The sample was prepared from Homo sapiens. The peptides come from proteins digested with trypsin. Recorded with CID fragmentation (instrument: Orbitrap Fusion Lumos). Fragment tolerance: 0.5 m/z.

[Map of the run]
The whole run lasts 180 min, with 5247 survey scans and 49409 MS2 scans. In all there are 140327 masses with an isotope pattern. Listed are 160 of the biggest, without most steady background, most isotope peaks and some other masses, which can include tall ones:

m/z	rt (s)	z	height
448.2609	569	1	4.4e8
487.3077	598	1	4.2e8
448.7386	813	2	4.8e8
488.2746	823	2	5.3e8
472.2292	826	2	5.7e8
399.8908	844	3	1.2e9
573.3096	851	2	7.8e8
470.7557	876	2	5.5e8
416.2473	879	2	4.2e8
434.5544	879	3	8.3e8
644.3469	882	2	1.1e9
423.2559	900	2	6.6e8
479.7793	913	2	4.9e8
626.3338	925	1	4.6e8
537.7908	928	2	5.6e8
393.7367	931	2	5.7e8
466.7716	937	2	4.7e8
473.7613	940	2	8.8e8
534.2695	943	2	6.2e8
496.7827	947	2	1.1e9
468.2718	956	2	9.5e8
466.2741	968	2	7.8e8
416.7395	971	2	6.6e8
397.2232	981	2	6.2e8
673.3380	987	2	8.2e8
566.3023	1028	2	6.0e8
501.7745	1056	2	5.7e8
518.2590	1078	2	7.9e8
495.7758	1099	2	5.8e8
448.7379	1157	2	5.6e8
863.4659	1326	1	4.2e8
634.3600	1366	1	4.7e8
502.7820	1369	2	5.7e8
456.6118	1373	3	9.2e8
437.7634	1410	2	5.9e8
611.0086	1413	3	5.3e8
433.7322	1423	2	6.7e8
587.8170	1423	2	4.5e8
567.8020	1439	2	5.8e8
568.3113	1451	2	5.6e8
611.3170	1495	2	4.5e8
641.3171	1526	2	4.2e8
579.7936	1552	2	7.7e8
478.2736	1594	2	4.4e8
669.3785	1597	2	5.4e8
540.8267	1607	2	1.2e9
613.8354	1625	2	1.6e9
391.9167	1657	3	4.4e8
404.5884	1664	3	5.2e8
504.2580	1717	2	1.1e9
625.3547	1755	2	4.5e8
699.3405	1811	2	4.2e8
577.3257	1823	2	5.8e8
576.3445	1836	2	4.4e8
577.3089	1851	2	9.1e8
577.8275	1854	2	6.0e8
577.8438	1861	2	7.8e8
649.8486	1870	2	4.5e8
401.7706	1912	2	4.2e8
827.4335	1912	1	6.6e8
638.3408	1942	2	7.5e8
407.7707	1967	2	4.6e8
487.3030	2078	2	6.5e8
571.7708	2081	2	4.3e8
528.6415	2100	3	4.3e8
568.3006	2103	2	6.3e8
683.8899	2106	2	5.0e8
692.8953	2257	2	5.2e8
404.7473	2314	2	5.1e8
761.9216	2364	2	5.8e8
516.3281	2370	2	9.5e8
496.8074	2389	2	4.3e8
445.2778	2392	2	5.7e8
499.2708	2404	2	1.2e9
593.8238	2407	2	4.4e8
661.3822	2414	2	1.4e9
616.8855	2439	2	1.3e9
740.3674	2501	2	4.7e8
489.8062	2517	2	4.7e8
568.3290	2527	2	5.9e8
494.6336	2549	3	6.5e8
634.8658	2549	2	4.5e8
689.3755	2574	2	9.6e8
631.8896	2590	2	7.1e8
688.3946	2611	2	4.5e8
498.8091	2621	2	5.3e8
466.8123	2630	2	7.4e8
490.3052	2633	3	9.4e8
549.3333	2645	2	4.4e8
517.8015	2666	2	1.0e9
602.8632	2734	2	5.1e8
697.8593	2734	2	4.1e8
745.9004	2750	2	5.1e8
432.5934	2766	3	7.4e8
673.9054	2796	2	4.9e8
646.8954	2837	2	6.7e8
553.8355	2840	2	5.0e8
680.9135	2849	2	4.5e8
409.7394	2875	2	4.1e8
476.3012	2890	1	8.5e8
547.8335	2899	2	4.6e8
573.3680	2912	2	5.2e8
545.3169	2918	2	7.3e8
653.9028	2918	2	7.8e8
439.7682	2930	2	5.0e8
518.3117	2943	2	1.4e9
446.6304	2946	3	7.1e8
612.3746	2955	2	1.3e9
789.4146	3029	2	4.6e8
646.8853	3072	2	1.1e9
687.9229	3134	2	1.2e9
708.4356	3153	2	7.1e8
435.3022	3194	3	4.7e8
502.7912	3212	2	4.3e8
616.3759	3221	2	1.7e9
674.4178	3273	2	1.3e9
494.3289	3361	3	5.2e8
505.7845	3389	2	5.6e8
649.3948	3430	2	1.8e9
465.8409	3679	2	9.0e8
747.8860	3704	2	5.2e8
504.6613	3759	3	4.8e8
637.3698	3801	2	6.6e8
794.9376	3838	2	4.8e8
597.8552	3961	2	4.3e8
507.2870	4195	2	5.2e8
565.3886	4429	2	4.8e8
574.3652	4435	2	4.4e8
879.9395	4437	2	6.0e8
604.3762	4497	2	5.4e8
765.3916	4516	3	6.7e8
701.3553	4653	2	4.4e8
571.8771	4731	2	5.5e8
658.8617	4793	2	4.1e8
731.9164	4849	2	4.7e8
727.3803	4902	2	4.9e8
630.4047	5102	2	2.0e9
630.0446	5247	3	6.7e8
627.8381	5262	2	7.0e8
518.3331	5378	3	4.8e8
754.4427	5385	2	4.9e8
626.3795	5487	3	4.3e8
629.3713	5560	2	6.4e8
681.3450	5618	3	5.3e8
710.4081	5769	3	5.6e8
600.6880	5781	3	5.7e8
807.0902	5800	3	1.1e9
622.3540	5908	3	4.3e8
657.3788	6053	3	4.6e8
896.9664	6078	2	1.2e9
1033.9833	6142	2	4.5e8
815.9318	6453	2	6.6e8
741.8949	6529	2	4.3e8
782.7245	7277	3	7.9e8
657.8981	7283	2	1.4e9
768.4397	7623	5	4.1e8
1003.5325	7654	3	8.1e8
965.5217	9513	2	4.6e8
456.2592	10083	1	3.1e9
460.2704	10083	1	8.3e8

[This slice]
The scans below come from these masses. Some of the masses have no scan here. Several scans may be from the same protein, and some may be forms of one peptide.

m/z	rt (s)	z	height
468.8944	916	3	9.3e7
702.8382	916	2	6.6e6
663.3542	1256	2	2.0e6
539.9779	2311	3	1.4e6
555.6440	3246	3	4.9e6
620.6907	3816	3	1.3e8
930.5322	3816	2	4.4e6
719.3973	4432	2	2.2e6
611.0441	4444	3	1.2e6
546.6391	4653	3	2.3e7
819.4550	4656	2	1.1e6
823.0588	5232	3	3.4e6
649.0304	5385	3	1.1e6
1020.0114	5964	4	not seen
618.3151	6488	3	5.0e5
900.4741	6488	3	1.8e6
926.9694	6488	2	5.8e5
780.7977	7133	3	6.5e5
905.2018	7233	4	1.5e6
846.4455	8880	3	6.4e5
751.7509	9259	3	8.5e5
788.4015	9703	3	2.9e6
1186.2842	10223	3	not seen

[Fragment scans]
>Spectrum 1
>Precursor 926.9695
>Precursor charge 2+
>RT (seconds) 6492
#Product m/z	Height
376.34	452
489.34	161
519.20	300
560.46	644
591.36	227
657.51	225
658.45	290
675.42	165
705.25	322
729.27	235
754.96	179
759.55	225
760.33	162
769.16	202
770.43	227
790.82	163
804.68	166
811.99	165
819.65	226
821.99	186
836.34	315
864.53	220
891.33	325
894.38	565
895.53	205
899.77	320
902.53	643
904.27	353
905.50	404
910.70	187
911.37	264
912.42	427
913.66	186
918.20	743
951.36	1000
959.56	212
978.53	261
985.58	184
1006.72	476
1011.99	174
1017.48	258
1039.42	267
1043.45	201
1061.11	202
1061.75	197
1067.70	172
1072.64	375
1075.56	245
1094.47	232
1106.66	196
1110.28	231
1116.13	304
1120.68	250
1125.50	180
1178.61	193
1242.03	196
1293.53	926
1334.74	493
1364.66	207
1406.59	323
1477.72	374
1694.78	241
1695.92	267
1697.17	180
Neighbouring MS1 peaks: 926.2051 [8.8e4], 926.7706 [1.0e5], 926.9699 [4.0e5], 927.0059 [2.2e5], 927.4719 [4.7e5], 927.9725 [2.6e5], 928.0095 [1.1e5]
Peak labels: 376.34: y1, 560.46: y3, 675.42: y4, 902.53: y6, 1017.48: y7, 1334.74: y9, 519.20: b2, 705.25: b3, 836.34: b4, 951.36: b5, 1178.61: b7, 1293.53: b8, 1406.59: b9, 1477.72: b10, 658.45: y4-NH3, 918.20: precursor-H2O++
Peptide: [+229.1629]-C[+57.0215]EWMDLNDLAK[+229.1629] (0.99)

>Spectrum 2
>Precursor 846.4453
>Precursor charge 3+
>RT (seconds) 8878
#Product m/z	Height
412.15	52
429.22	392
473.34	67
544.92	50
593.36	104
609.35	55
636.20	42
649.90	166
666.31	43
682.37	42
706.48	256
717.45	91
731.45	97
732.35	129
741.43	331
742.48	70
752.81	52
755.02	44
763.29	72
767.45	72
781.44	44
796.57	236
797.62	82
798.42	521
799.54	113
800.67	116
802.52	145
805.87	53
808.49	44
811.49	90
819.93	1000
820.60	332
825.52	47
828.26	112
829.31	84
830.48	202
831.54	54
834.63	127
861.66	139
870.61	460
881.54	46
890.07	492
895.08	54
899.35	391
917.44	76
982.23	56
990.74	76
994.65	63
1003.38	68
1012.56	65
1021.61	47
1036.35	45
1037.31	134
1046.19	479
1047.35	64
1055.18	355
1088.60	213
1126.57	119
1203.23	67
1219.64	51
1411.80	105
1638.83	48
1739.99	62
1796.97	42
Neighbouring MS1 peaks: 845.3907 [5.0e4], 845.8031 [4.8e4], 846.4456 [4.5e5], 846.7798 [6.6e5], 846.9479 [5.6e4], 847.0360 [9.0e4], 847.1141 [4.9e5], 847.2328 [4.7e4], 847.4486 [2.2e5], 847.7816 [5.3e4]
Peak labels: 429.22: y4, 741.43: y7, 798.42: y8, 899.35: y9, 1012.56: y10, 1126.57: y11, 717.45: b4, 830.48: b5, 917.44: b6, 1088.60: b8, 593.36: b9++, 649.90: b10++, 1411.80: b11, 706.48: b11++, 1638.83: b13, 819.93: b13++, 1739.99: b14, 870.61: b14++, 1796.97: b15, 1055.18: b18++, 1203.23: b21++, 412.15: y4-NH3, 781.44: y8-NH3, 861.66: b14-H2O++, 890.07: b15-H2O++, 982.23: b17-H2O++, 1046.19: b18-H2O++, 802.52: a5, 742.48: y7 M+1, 799.54: y8 M+1, 831.54: b5 M+1
Peptide: [+229.1629]-MENILSGNPLLNLTGPSQPQAN (0.90)

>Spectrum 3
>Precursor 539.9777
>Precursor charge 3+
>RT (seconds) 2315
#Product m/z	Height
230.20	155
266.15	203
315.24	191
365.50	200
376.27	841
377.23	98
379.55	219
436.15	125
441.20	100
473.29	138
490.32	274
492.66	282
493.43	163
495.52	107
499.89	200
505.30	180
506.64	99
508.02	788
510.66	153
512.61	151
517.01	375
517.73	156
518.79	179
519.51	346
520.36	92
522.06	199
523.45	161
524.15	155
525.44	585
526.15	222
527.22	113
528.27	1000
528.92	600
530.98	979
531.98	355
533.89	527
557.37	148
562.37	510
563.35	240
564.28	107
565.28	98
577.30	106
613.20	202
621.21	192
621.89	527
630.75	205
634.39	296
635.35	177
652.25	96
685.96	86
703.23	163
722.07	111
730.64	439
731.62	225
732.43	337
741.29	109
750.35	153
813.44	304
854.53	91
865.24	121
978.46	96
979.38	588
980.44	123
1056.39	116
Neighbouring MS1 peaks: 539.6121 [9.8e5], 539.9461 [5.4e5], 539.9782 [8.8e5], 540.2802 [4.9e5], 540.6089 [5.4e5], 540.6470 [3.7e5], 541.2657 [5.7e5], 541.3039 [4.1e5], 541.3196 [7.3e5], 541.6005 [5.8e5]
Peak labels: 376.27: y1, 505.30: y2, 634.39: y3, 495.52: y6++, 630.75: y8++, 315.24: b3++, 436.15: b5++, 492.66: b6++, 557.37: b7++, 621.89: b8++, 533.89: precursor-H2O+++, 377.23: y1 M+1
Peptide: [+229.1629]-QRDELIEEK[+229.1629] (0.99)

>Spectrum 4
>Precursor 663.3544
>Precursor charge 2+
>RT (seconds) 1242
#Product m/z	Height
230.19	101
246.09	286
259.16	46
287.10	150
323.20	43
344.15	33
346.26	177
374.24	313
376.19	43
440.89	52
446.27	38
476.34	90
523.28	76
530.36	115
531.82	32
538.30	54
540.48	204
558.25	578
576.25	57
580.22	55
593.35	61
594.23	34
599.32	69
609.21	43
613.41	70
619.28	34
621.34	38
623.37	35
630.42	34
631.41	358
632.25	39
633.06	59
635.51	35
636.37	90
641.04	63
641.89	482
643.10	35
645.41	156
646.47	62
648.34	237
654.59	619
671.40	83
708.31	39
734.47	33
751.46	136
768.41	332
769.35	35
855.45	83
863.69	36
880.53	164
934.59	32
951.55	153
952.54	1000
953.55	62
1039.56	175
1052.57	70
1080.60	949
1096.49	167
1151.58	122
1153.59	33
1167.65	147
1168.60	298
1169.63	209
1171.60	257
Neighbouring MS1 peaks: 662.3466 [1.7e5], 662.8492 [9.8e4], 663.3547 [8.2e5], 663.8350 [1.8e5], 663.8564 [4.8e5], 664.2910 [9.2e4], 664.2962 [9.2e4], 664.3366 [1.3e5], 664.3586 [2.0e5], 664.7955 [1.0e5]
Peak labels: 246.09: y2, 446.27: y4, 671.40: y6, 768.41: y7, 855.45: y8, 952.54: y9, 1039.56: y10, 287.10: b1, 374.24: b2, 558.25: b4, 880.53: b7, 951.55: b8, 1080.60: b9, 1151.58: b10, 751.46: y7-NH3, 734.47: b6-H2O, 259.16: a1, 346.26: a2, 530.36: a4, 1052.57: a9, 654.59: precursor-H2O++, 769.35: y7 M+1, 953.55: y9 M+1
Peptide: [+229.1629]-GSPSPPQAEAR (0.99)

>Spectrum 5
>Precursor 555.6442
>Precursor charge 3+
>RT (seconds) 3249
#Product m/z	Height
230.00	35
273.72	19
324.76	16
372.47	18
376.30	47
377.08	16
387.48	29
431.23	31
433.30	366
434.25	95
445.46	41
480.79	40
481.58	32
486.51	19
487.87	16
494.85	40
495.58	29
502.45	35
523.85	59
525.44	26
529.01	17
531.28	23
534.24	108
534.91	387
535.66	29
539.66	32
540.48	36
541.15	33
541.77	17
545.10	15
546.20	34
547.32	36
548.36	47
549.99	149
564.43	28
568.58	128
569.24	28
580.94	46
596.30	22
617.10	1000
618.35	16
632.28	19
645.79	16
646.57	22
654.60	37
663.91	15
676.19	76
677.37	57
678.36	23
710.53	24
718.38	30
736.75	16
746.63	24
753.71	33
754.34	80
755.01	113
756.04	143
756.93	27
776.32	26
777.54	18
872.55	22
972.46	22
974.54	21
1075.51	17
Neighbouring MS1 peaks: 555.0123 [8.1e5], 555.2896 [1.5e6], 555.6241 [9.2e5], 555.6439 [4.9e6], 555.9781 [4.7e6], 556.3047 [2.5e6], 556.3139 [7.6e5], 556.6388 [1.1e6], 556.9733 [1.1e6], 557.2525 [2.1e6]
Peak labels: 376.30: y1, 433.30: y2, 548.36: y3, 445.46: b5++, 494.85: b6++, 617.10: b8++, 531.28: y3-NH3, 549.99: precursor-H2O+++, 434.25: y2 M+1
Peptide: [+229.1629]-C[+57.0215]RFPVVEN[+0.9840]GK[+229.1629] (0.99)

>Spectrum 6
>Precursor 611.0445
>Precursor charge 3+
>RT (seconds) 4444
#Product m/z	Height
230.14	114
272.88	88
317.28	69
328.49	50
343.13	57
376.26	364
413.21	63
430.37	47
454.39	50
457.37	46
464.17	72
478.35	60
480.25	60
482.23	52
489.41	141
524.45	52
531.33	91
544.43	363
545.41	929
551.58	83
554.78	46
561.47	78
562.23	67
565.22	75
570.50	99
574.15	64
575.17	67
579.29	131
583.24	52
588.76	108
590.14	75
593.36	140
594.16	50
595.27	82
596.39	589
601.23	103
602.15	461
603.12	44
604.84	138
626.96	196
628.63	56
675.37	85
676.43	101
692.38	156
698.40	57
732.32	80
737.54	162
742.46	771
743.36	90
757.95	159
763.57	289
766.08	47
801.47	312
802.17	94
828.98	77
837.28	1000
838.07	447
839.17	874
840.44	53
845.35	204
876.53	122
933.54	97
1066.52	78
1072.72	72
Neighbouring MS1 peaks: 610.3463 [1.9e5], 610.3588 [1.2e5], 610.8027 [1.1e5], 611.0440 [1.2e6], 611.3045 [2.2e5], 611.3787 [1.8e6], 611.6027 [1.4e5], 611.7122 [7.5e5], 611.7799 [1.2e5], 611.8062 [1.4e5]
Peak labels: 376.26: y1, 544.43: y3, 272.88: y3++, 742.46: y5, 478.35: y7++, 570.50: y9++, 626.96: y10++, 676.43: y11++, 757.95: y12++, 317.28: b1, 480.25: b2, 579.29: b3, 692.38: b4, 763.57: b5, 876.53: b6, 933.54: b7, 545.41: b8++, 743.36: y5 M+1
Peptide: [+229.1629]-SYVLALGRPTPAK[+229.1629] (0.99)

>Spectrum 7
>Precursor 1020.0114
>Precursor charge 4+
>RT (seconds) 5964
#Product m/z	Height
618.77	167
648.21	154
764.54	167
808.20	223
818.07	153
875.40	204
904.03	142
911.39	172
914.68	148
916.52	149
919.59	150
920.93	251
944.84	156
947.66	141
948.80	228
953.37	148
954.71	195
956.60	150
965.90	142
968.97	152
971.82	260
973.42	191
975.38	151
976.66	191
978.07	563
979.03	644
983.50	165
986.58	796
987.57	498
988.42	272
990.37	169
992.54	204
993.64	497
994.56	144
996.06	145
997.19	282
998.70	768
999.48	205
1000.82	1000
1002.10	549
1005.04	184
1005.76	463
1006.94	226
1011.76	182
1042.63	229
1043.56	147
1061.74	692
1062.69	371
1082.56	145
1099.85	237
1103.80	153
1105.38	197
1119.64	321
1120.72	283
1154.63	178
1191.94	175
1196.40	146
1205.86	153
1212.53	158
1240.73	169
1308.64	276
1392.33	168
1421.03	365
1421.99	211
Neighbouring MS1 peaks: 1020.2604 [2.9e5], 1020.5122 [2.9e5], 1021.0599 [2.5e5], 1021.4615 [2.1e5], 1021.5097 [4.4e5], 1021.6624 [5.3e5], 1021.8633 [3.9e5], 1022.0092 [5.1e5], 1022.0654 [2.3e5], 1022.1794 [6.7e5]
Peak labels: 764.54: y4, 1119.64: y7, 818.07: y11++, 976.66: y14++, 1061.74: y16++, 1392.33: y23++, 1421.03: y24++, 1042.63: b8, 978.07: b18++, 986.58: b27+++, 1043.56: b8 M+1, 1120.72: y7 M+1
Peptide: [+229.1629]-ILALESADGHGGC[+57.0215]SAGNDIGPYGERDDQQVFIQK[+229.1629] at M+1 (0.85)

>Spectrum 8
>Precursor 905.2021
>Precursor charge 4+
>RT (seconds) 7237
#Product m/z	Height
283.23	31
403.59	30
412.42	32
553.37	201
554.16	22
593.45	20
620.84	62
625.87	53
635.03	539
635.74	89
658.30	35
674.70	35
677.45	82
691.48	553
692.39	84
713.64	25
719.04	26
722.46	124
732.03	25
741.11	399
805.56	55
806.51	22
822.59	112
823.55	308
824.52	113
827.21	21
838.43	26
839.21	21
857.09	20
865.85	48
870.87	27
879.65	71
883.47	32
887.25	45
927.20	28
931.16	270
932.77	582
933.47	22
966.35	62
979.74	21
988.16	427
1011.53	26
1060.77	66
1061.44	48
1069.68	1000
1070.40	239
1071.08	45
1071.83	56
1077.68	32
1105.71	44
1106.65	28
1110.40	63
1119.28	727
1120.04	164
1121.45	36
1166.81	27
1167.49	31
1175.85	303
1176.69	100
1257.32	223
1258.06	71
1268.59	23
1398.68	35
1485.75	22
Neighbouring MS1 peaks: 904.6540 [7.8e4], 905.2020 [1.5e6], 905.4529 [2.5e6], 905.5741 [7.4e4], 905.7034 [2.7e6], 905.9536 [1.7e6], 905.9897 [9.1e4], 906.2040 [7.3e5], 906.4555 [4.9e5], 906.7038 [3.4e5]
Peak labels: 883.47: y7, 931.16: y16++, 988.16: y17++, 1119.28: y19++, 1175.85: y20++, 1257.32: y21++, 932.77: y24+++, 593.45: b3, 722.46: b4, 823.55: b5, 412.42: b5++, 1105.71: b8, 553.37: b8++, 1268.59: b9, 635.03: b9++, 691.48: b10++, 741.11: b11++, 822.59: b12++, 879.65: b13++, 1071.83: b17++, 805.56: b5-H2O, 1077.68: a8, 1069.68: y9 or y18++, 806.51: b5-H2O M+1, 824.52: b5 M+1, 1106.65: b8 M+1
Peptide: [+229.1629]-HLLETPGQYLVYNGDLVEYDADHMAQLQR (0.90)

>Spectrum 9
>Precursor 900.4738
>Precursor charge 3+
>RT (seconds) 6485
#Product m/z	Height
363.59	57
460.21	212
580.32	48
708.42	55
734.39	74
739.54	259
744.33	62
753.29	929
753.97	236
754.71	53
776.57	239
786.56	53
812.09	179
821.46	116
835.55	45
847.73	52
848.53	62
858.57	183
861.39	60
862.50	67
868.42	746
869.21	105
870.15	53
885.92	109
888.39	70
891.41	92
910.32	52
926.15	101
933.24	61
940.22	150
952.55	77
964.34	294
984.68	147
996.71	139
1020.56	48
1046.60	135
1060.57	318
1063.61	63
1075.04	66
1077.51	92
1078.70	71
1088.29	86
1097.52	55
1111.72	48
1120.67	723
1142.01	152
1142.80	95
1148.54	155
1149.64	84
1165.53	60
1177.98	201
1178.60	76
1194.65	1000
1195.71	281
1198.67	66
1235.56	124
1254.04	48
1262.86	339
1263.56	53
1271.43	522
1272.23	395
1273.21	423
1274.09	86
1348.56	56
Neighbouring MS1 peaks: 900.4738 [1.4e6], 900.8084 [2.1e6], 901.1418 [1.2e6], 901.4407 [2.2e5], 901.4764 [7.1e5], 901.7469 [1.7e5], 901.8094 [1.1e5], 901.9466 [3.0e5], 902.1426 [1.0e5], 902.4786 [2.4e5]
Peak labels: 580.32: y4, 708.42: y5, 821.46: y6, 984.68: y7, 1097.52: y8, 1194.65: y9, 776.57: y10++, 812.09: y11++, 868.42: y12++, 933.24: y13++, 1063.61: y15++, 1120.67: y17++, 1177.98: y18++, 460.21: b2, 734.39: b5, 964.34: b7, 1077.51: b8, 1148.54: b9, 753.29: b10++, 858.57: b12++, 940.22: b13++, 996.71: b14++, 1060.57: b15++, 1142.01: b16++, 1198.67: b17++, 1262.86: b18++, 1111.72: y17-H2O++, 744.33: b10-H2O++, 1078.70: b8 M+1, 1149.64: b9 M+1, 1195.71: y9 M+1
Peptide: [+229.1629]-DDGGC[+57.0215]TELAK[+229.1629]PLYLQYLER (0.99)

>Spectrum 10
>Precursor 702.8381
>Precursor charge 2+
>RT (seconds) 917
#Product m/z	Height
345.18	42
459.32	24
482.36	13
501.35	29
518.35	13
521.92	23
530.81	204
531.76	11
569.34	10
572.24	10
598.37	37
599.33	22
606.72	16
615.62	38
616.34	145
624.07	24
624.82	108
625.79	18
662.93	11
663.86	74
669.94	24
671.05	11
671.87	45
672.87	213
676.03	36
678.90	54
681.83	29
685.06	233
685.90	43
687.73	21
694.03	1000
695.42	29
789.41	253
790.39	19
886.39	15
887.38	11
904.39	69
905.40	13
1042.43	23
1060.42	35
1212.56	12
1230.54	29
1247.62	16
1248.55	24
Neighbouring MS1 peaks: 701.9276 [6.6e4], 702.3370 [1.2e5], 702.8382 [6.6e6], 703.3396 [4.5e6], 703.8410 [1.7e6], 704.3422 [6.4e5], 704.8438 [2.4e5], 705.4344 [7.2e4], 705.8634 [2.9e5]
Peak labels: 789.41: y7, 904.39: y8, 1060.42: y9, 530.81: y9++, 345.18: b1, 501.35: b2, 616.34: b3, 1230.54: b9, 886.39: y8-H2O, 1042.43: y9-H2O, 521.92: y9-H2O++, 598.37: b3-H2O, 1212.56: b9-H2O, 694.03: precursor-H2O++, 790.39: y7 M+1
Peptide: [+229.1629]-DRDGYSYGSR (0.99)

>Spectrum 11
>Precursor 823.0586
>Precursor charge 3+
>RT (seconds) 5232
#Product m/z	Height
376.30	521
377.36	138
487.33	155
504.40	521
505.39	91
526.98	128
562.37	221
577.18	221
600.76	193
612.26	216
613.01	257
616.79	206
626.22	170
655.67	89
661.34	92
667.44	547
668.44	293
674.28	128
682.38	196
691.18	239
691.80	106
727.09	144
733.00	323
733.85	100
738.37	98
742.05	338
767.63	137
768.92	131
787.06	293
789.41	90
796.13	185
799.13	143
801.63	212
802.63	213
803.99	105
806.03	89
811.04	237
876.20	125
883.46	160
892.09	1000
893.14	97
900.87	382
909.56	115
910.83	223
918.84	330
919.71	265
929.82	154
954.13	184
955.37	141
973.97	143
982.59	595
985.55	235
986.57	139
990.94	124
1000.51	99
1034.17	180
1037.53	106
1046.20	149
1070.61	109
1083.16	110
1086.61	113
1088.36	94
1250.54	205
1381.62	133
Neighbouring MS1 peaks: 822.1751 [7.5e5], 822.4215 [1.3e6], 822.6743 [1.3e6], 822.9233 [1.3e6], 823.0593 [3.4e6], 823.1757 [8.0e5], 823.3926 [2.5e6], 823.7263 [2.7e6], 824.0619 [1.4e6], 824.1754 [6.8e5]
Peak labels: 376.30: y1, 504.40: y2, 667.44: y3, 738.37: y4, 985.55: y6, 1086.61: y7, 674.28: b3, 1000.51: b7, 1250.54: b9, 1381.62: b10, 742.05: b11++, 900.87: b14++, 982.59: b15++, 487.33: y2-NH3, 616.79: b9-H2O++, 733.00: b11-H2O++, 892.09: b14-H2O++, 1037.53: b16-H2O++, 691.18: y9++ or b10++, 377.36: y1 M+1, 505.39: y2 M+1, 668.44: y3 M+1, 986.57: y6 M+1
Peptide: [+229.1629]-EWEGPATSYMTC[+57.0215]SAYQK[+229.1629] (0.99)

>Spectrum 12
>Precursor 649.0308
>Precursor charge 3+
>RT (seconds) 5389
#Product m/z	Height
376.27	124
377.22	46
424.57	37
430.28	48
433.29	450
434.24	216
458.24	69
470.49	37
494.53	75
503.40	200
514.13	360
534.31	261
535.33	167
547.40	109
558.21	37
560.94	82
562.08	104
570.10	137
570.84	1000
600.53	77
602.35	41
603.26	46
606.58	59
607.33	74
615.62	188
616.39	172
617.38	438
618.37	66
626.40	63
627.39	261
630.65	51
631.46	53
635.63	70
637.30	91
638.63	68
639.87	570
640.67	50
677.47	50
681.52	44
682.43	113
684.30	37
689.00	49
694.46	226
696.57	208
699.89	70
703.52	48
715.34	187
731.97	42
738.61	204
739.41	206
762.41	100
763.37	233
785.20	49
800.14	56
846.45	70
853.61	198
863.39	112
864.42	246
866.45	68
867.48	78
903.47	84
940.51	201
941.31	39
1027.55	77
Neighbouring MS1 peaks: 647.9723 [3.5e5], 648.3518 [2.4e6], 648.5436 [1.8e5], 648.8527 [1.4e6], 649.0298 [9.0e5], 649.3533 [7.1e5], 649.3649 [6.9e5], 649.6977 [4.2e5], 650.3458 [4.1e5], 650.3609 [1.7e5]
Peak labels: 376.27: y1, 433.29: y2, 547.40: y3, 694.46: y4, 503.40: y7++, 602.35: b4, 715.34: b5, 940.51: b7, 570.10: b9++, 626.40: b10++, 699.89: b11++, 560.94: b9-H2O++, 617.38: b10-H2O++, 941.31: b7 M+1
Peptide: [+229.1629]-AGEDIPQPTIFNGK[+229.1629] (0.99)

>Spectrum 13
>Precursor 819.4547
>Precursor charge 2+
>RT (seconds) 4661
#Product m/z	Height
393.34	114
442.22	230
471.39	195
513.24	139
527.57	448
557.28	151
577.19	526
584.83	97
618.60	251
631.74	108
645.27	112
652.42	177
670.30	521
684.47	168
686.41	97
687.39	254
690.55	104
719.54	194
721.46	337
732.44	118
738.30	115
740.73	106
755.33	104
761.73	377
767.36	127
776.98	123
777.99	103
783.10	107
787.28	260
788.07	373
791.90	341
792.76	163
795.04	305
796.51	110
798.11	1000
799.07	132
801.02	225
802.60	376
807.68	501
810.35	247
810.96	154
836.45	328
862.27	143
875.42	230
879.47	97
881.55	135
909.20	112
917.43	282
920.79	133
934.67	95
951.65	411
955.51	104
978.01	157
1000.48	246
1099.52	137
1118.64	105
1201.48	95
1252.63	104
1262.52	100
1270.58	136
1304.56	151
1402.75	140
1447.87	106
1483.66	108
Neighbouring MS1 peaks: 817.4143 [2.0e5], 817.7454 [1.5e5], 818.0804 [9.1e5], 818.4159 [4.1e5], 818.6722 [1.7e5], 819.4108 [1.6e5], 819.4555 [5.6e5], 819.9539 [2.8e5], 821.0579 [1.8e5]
Peak labels: 721.46: y4, 836.45: y5, 951.65: y6, 1252.63: y8, 687.39: b3, 802.60: b4, 917.43: b5, 1262.52: b8, 670.30: b3-NH3, 810.35: precursor-H2O++
Peptide: [+229.1629]-RWDDDVVFK[+229.1629] (0.95)

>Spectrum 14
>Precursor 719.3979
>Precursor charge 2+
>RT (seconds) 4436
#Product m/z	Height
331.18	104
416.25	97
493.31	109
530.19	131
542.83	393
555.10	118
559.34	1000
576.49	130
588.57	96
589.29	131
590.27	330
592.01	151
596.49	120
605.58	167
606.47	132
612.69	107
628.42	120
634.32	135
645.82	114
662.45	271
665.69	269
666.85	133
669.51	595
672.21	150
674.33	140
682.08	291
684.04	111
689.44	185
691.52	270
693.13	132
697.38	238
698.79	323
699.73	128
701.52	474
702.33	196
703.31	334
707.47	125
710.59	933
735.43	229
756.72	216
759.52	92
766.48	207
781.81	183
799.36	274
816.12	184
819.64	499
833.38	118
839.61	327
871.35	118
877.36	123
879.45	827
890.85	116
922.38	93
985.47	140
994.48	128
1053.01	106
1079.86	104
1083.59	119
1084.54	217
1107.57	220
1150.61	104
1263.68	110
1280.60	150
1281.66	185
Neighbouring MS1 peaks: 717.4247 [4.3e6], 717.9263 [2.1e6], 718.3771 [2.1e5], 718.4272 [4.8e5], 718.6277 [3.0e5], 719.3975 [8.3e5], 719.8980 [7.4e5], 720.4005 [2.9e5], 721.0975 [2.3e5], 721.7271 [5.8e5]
Peak labels: 766.48: y6, 879.45: y7, 994.48: y8, 1107.57: y9, 331.18: b1, 559.34: b3, 759.52: b5, 922.38: b6, 1150.61: b8, 1263.68: b9, 416.25: a2, 710.59: precursor-H2O++
Peptide: [+229.1629]-TLDLSYNNIR (0.99)

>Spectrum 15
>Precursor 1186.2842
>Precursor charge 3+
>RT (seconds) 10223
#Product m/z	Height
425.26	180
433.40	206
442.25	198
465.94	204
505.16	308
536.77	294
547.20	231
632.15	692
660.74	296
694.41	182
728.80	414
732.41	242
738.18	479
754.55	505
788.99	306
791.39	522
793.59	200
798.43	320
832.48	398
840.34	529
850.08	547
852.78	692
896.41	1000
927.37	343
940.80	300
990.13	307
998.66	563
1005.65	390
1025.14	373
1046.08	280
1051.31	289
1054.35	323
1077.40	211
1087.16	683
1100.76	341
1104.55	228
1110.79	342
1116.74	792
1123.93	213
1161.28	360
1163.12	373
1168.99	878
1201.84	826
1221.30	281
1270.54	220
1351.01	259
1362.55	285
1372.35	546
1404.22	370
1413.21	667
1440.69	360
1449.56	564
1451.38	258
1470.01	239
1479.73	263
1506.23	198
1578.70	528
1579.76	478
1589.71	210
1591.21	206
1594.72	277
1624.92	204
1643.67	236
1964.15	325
Peak labels: no assignments
Peptide: no peptide assigned

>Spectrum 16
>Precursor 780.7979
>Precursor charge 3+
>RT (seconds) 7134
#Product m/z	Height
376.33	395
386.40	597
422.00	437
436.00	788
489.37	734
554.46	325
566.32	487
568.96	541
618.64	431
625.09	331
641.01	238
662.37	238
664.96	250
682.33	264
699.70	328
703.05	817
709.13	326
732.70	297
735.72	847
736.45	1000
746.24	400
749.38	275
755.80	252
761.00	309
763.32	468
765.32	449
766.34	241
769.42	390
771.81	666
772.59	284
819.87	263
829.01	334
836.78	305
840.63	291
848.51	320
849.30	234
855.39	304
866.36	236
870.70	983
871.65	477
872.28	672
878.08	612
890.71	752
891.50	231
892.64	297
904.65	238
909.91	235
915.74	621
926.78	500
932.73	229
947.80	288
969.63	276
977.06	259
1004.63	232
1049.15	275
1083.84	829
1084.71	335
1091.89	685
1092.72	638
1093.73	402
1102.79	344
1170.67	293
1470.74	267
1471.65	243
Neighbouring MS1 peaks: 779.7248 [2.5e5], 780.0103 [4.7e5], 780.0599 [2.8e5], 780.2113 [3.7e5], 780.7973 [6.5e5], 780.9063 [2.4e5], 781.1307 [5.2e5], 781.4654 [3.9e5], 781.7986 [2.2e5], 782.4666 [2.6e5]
Peak labels: no assignments
Peptide: unknown

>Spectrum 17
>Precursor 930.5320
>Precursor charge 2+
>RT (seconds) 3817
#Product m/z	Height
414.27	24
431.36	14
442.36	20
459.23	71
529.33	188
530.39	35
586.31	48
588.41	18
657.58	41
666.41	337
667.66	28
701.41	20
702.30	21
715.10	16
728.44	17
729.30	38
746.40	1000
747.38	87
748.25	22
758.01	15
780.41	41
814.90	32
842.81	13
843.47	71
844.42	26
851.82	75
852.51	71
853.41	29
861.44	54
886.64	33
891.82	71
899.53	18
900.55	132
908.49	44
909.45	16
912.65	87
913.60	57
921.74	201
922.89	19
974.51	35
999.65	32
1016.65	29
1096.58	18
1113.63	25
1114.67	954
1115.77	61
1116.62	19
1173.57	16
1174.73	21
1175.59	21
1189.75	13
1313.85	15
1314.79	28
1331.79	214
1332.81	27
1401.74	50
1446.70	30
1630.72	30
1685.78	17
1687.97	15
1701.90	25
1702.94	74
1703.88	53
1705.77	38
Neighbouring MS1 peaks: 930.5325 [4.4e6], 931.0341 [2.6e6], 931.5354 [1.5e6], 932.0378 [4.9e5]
Peak labels: 459.23: y4, 588.41: y5, 746.40: y7, 861.44: y8, 974.51: y9, 1331.79: y10, 666.41: y10++, 1446.70: y11, 780.41: y12++, 414.27: b2, 529.33: b3, 886.64: b4, 999.65: b5, 1114.67: b6, 1401.74: b9, 729.30: y7-NH3, 1314.79: y10-NH3, 921.74: precursor-H2O++, 530.39: b3 M+1, 747.38: y7 M+1, 1115.77: b6 M+1, 1332.81: y10 M+1
Peptide: [+229.1629]-ALDK[+229.1629]LDGTEINGR (0.99)

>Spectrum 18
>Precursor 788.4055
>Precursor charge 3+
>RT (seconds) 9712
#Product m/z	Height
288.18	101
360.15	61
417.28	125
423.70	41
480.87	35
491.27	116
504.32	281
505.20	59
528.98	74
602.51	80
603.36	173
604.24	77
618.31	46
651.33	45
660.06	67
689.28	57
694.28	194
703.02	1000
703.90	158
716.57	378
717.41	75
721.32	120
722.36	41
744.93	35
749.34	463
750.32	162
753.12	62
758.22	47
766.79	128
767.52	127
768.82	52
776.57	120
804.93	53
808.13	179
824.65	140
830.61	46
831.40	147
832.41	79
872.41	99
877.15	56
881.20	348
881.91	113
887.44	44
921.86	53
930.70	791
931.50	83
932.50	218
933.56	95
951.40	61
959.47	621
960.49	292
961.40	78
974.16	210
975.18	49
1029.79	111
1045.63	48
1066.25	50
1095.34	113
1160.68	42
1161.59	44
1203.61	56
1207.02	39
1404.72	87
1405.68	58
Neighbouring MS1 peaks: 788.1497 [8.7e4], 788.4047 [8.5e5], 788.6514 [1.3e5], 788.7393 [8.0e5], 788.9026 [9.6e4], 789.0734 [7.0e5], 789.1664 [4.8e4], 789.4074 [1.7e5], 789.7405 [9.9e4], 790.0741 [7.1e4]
Peak labels: 288.18: y2, 417.28: y3, 504.32: y4, 603.36: y5, 831.40: y7, 932.50: y8, 1045.63: y9, 1160.68: y10, 1404.72: y12, 703.02: y12++, 808.13: y14++, 618.31: b4, 749.34: b5, 959.47: b7, 1203.61: b9, 602.51: b9++, 660.06: b10++, 766.79: b12++, 824.65: b13++, 881.20: b14++, 930.70: b15++, 974.16: b16++, 1095.34: b18++, 1029.79: b17-H2O++, 721.32: a5, 716.57: b11++ or y6, 872.41: b14-H2O++ or b14-NH3++, 505.20: y4 M+1, 604.24: y5 M+1, 750.32: b5 M+1, 832.41: y7 M+1, 933.56: y8 M+1, 960.49: b7 M+1, 1405.68: y12 M+1
Peptide: [+229.1629]-DDASMPLPFDLTDIVSELR (0.99)

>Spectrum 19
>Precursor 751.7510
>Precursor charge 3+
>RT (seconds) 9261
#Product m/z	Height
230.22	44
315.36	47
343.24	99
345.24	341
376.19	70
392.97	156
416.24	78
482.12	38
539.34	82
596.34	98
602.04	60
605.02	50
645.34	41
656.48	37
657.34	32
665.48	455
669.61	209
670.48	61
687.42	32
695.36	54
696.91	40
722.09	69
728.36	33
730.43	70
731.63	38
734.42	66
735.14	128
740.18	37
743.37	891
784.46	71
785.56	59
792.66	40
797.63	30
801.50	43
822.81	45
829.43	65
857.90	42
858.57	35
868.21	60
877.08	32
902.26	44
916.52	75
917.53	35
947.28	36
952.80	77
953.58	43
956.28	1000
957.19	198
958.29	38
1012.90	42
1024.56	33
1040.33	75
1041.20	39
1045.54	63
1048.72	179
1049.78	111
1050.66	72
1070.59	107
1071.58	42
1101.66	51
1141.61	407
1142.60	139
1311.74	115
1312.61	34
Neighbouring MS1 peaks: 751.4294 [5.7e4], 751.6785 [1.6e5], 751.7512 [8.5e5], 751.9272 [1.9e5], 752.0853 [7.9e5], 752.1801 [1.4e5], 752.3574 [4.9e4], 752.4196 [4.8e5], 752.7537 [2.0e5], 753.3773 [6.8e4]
Peak labels: 1024.56: y6, 605.02: y8++, 669.61: y9++, 792.66: y11++, 857.90: y12++, 956.28: y14++, 343.24: b1, 539.34: b3, 801.50: b5, 916.52: b6, 1045.54: b7, 1040.33: b14++, 315.36: a1, 596.34: y8-NH3++ or y8-H2O++, 917.53: b6 M+1
Peptide: [+229.1629]-LPVMMDEALSYLEK[+229.1629]R (0.99)

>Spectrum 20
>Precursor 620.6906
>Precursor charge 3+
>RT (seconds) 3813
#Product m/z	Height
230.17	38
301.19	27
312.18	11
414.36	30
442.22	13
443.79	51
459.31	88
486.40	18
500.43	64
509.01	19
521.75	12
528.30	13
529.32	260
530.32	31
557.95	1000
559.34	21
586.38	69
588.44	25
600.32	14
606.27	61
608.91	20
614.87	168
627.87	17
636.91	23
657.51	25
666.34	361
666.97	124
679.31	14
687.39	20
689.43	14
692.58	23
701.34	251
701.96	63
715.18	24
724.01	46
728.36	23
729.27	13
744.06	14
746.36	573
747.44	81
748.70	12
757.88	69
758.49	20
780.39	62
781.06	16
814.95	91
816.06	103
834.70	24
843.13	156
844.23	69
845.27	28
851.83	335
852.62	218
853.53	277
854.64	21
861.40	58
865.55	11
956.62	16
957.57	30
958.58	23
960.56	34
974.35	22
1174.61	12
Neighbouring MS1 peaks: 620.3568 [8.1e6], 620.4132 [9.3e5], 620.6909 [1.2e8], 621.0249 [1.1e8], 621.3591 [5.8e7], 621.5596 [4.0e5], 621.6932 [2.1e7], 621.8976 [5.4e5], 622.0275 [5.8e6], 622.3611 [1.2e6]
The same neutral mass as scan 17, in a different charge state and at about the same time. Recurring here: scan 17's b3, y4, y5, y7, y8, y9, y10++ and y12++.
Peak labels: 459.31: y4, 230.17: y4++, 588.44: y5, 689.43: y6, 746.36: y7, 861.40: y8, 974.35: y9, 666.34: y10++, 724.01: y11++, 780.39: y12++, 301.19: b1, 414.36: b2, 529.32: b3, 443.79: b4++, 500.43: b5++, 557.95: b6++, 586.38: b7++, 636.91: b8++, 701.34: b9++, 757.88: b10++, 814.95: b11++, 728.36: y7-H2O, 614.87: precursor-H2O+++, 530.32: b3 M+1, 729.27: y7-H2O M+1, 747.44: y7 M+1
Peptide: [+229.1629]-ALDK[+229.1629]LDGTEINGR (0.99)

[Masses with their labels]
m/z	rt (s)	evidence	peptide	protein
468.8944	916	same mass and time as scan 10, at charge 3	[+229.1629]-DRDGYSYGSR	SRSF6
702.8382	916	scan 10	[+229.1629]-DRDGYSYGSR	SRSF6
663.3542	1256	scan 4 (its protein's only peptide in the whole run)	[+229.1629]-GSPSPPQAEAR	SHKBP1 (rests on one peptide)
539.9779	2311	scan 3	[+229.1629]-QRDELIEEK[+229.1629]	LRRFIP2
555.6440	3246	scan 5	[+229.1629]-C[+57.0215]RFPVVEN[+0.9840]GK[+229.1629]	CD46 (or a close relative)
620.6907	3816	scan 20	[+229.1629]-ALDK[+229.1629]LDGTEINGR	SRSF6
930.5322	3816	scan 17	[+229.1629]-ALDK[+229.1629]LDGTEINGR	SRSF6
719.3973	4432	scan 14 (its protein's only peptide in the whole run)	[+229.1629]-TLDLSYNNIR	LGR4 (rests on one peptide)
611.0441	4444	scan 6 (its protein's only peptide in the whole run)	[+229.1629]-SYVLALGRPTPAK[+229.1629]	DPH2 (rests on one peptide)
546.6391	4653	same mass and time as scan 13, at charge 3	[+229.1629]-RWDDDVVFK[+229.1629]	CWC15
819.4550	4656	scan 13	[+229.1629]-RWDDDVVFK[+229.1629]	CWC15
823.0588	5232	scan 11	[+229.1629]-EWEGPATSYMTC[+57.0215]SAYQK[+229.1629]	SH3PXD2A
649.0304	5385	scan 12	[+229.1629]-AGEDIPQPTIFNGK[+229.1629]	INO80
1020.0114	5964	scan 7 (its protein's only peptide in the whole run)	[+229.1629]-ILALESADGHGGC[+57.0215]SAGNDIGPYGERDDQQVFIQK[+229.1629] at M+1	SHKBP1 (rests on one peptide)
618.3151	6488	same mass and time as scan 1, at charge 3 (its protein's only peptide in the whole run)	[+229.1629]-C[+57.0215]EWMDLNDLAK[+229.1629]	NUDT6 (rests on one peptide)
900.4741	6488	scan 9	[+229.1629]-DDGGC[+57.0215]TELAK[+229.1629]PLYLQYLER	INO80
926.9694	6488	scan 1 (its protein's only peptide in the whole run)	[+229.1629]-C[+57.0215]EWMDLNDLAK[+229.1629]	NUDT6 (rests on one peptide)
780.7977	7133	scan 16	unassigned	-
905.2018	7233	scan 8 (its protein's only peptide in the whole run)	[+229.1629]-HLLETPGQYLVYNGDLVEYDADHMAQLQR	EXOC8 (rests on one peptide)
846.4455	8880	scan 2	[+229.1629]-MENILSGNPLLNLTGPSQPQAN	CWC15
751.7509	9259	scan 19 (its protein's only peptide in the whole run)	[+229.1629]-LPVMMDEALSYLEK[+229.1629]R	ALG5 (rests on one peptide)
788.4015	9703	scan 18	[+229.1629]-DDASMPLPFDLTDIVSELR	FTO
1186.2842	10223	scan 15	unassigned	-

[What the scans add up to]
- Scans 2 and 13: 2 peptides of Spliceosome-associated protein CWC15 homolog (CWC15, Q9P013). These scans cover residues 160-181 and 187-195 of its 229 residues.
- Scans 4 and 7: 2 peptides of SH3KBP1-binding protein 1 (SHKBP1, Q8TBC3). These scans cover residues 479-512 and 646-656 of its 707 residues.
- Scans 9 and 12: 2 peptides of Chromatin-remodeling ATPase INO80 (INO80, Q9ULG1). These scans cover residues 9-27 and 504-517 of its 1556 residues.
- Scans 10, 17 and 20: 2 peptides of Serine/arginine-rich splicing factor 6 (SRSF6, Q13247). These scans cover residues 76-85 and 162-174 of its 344 residues.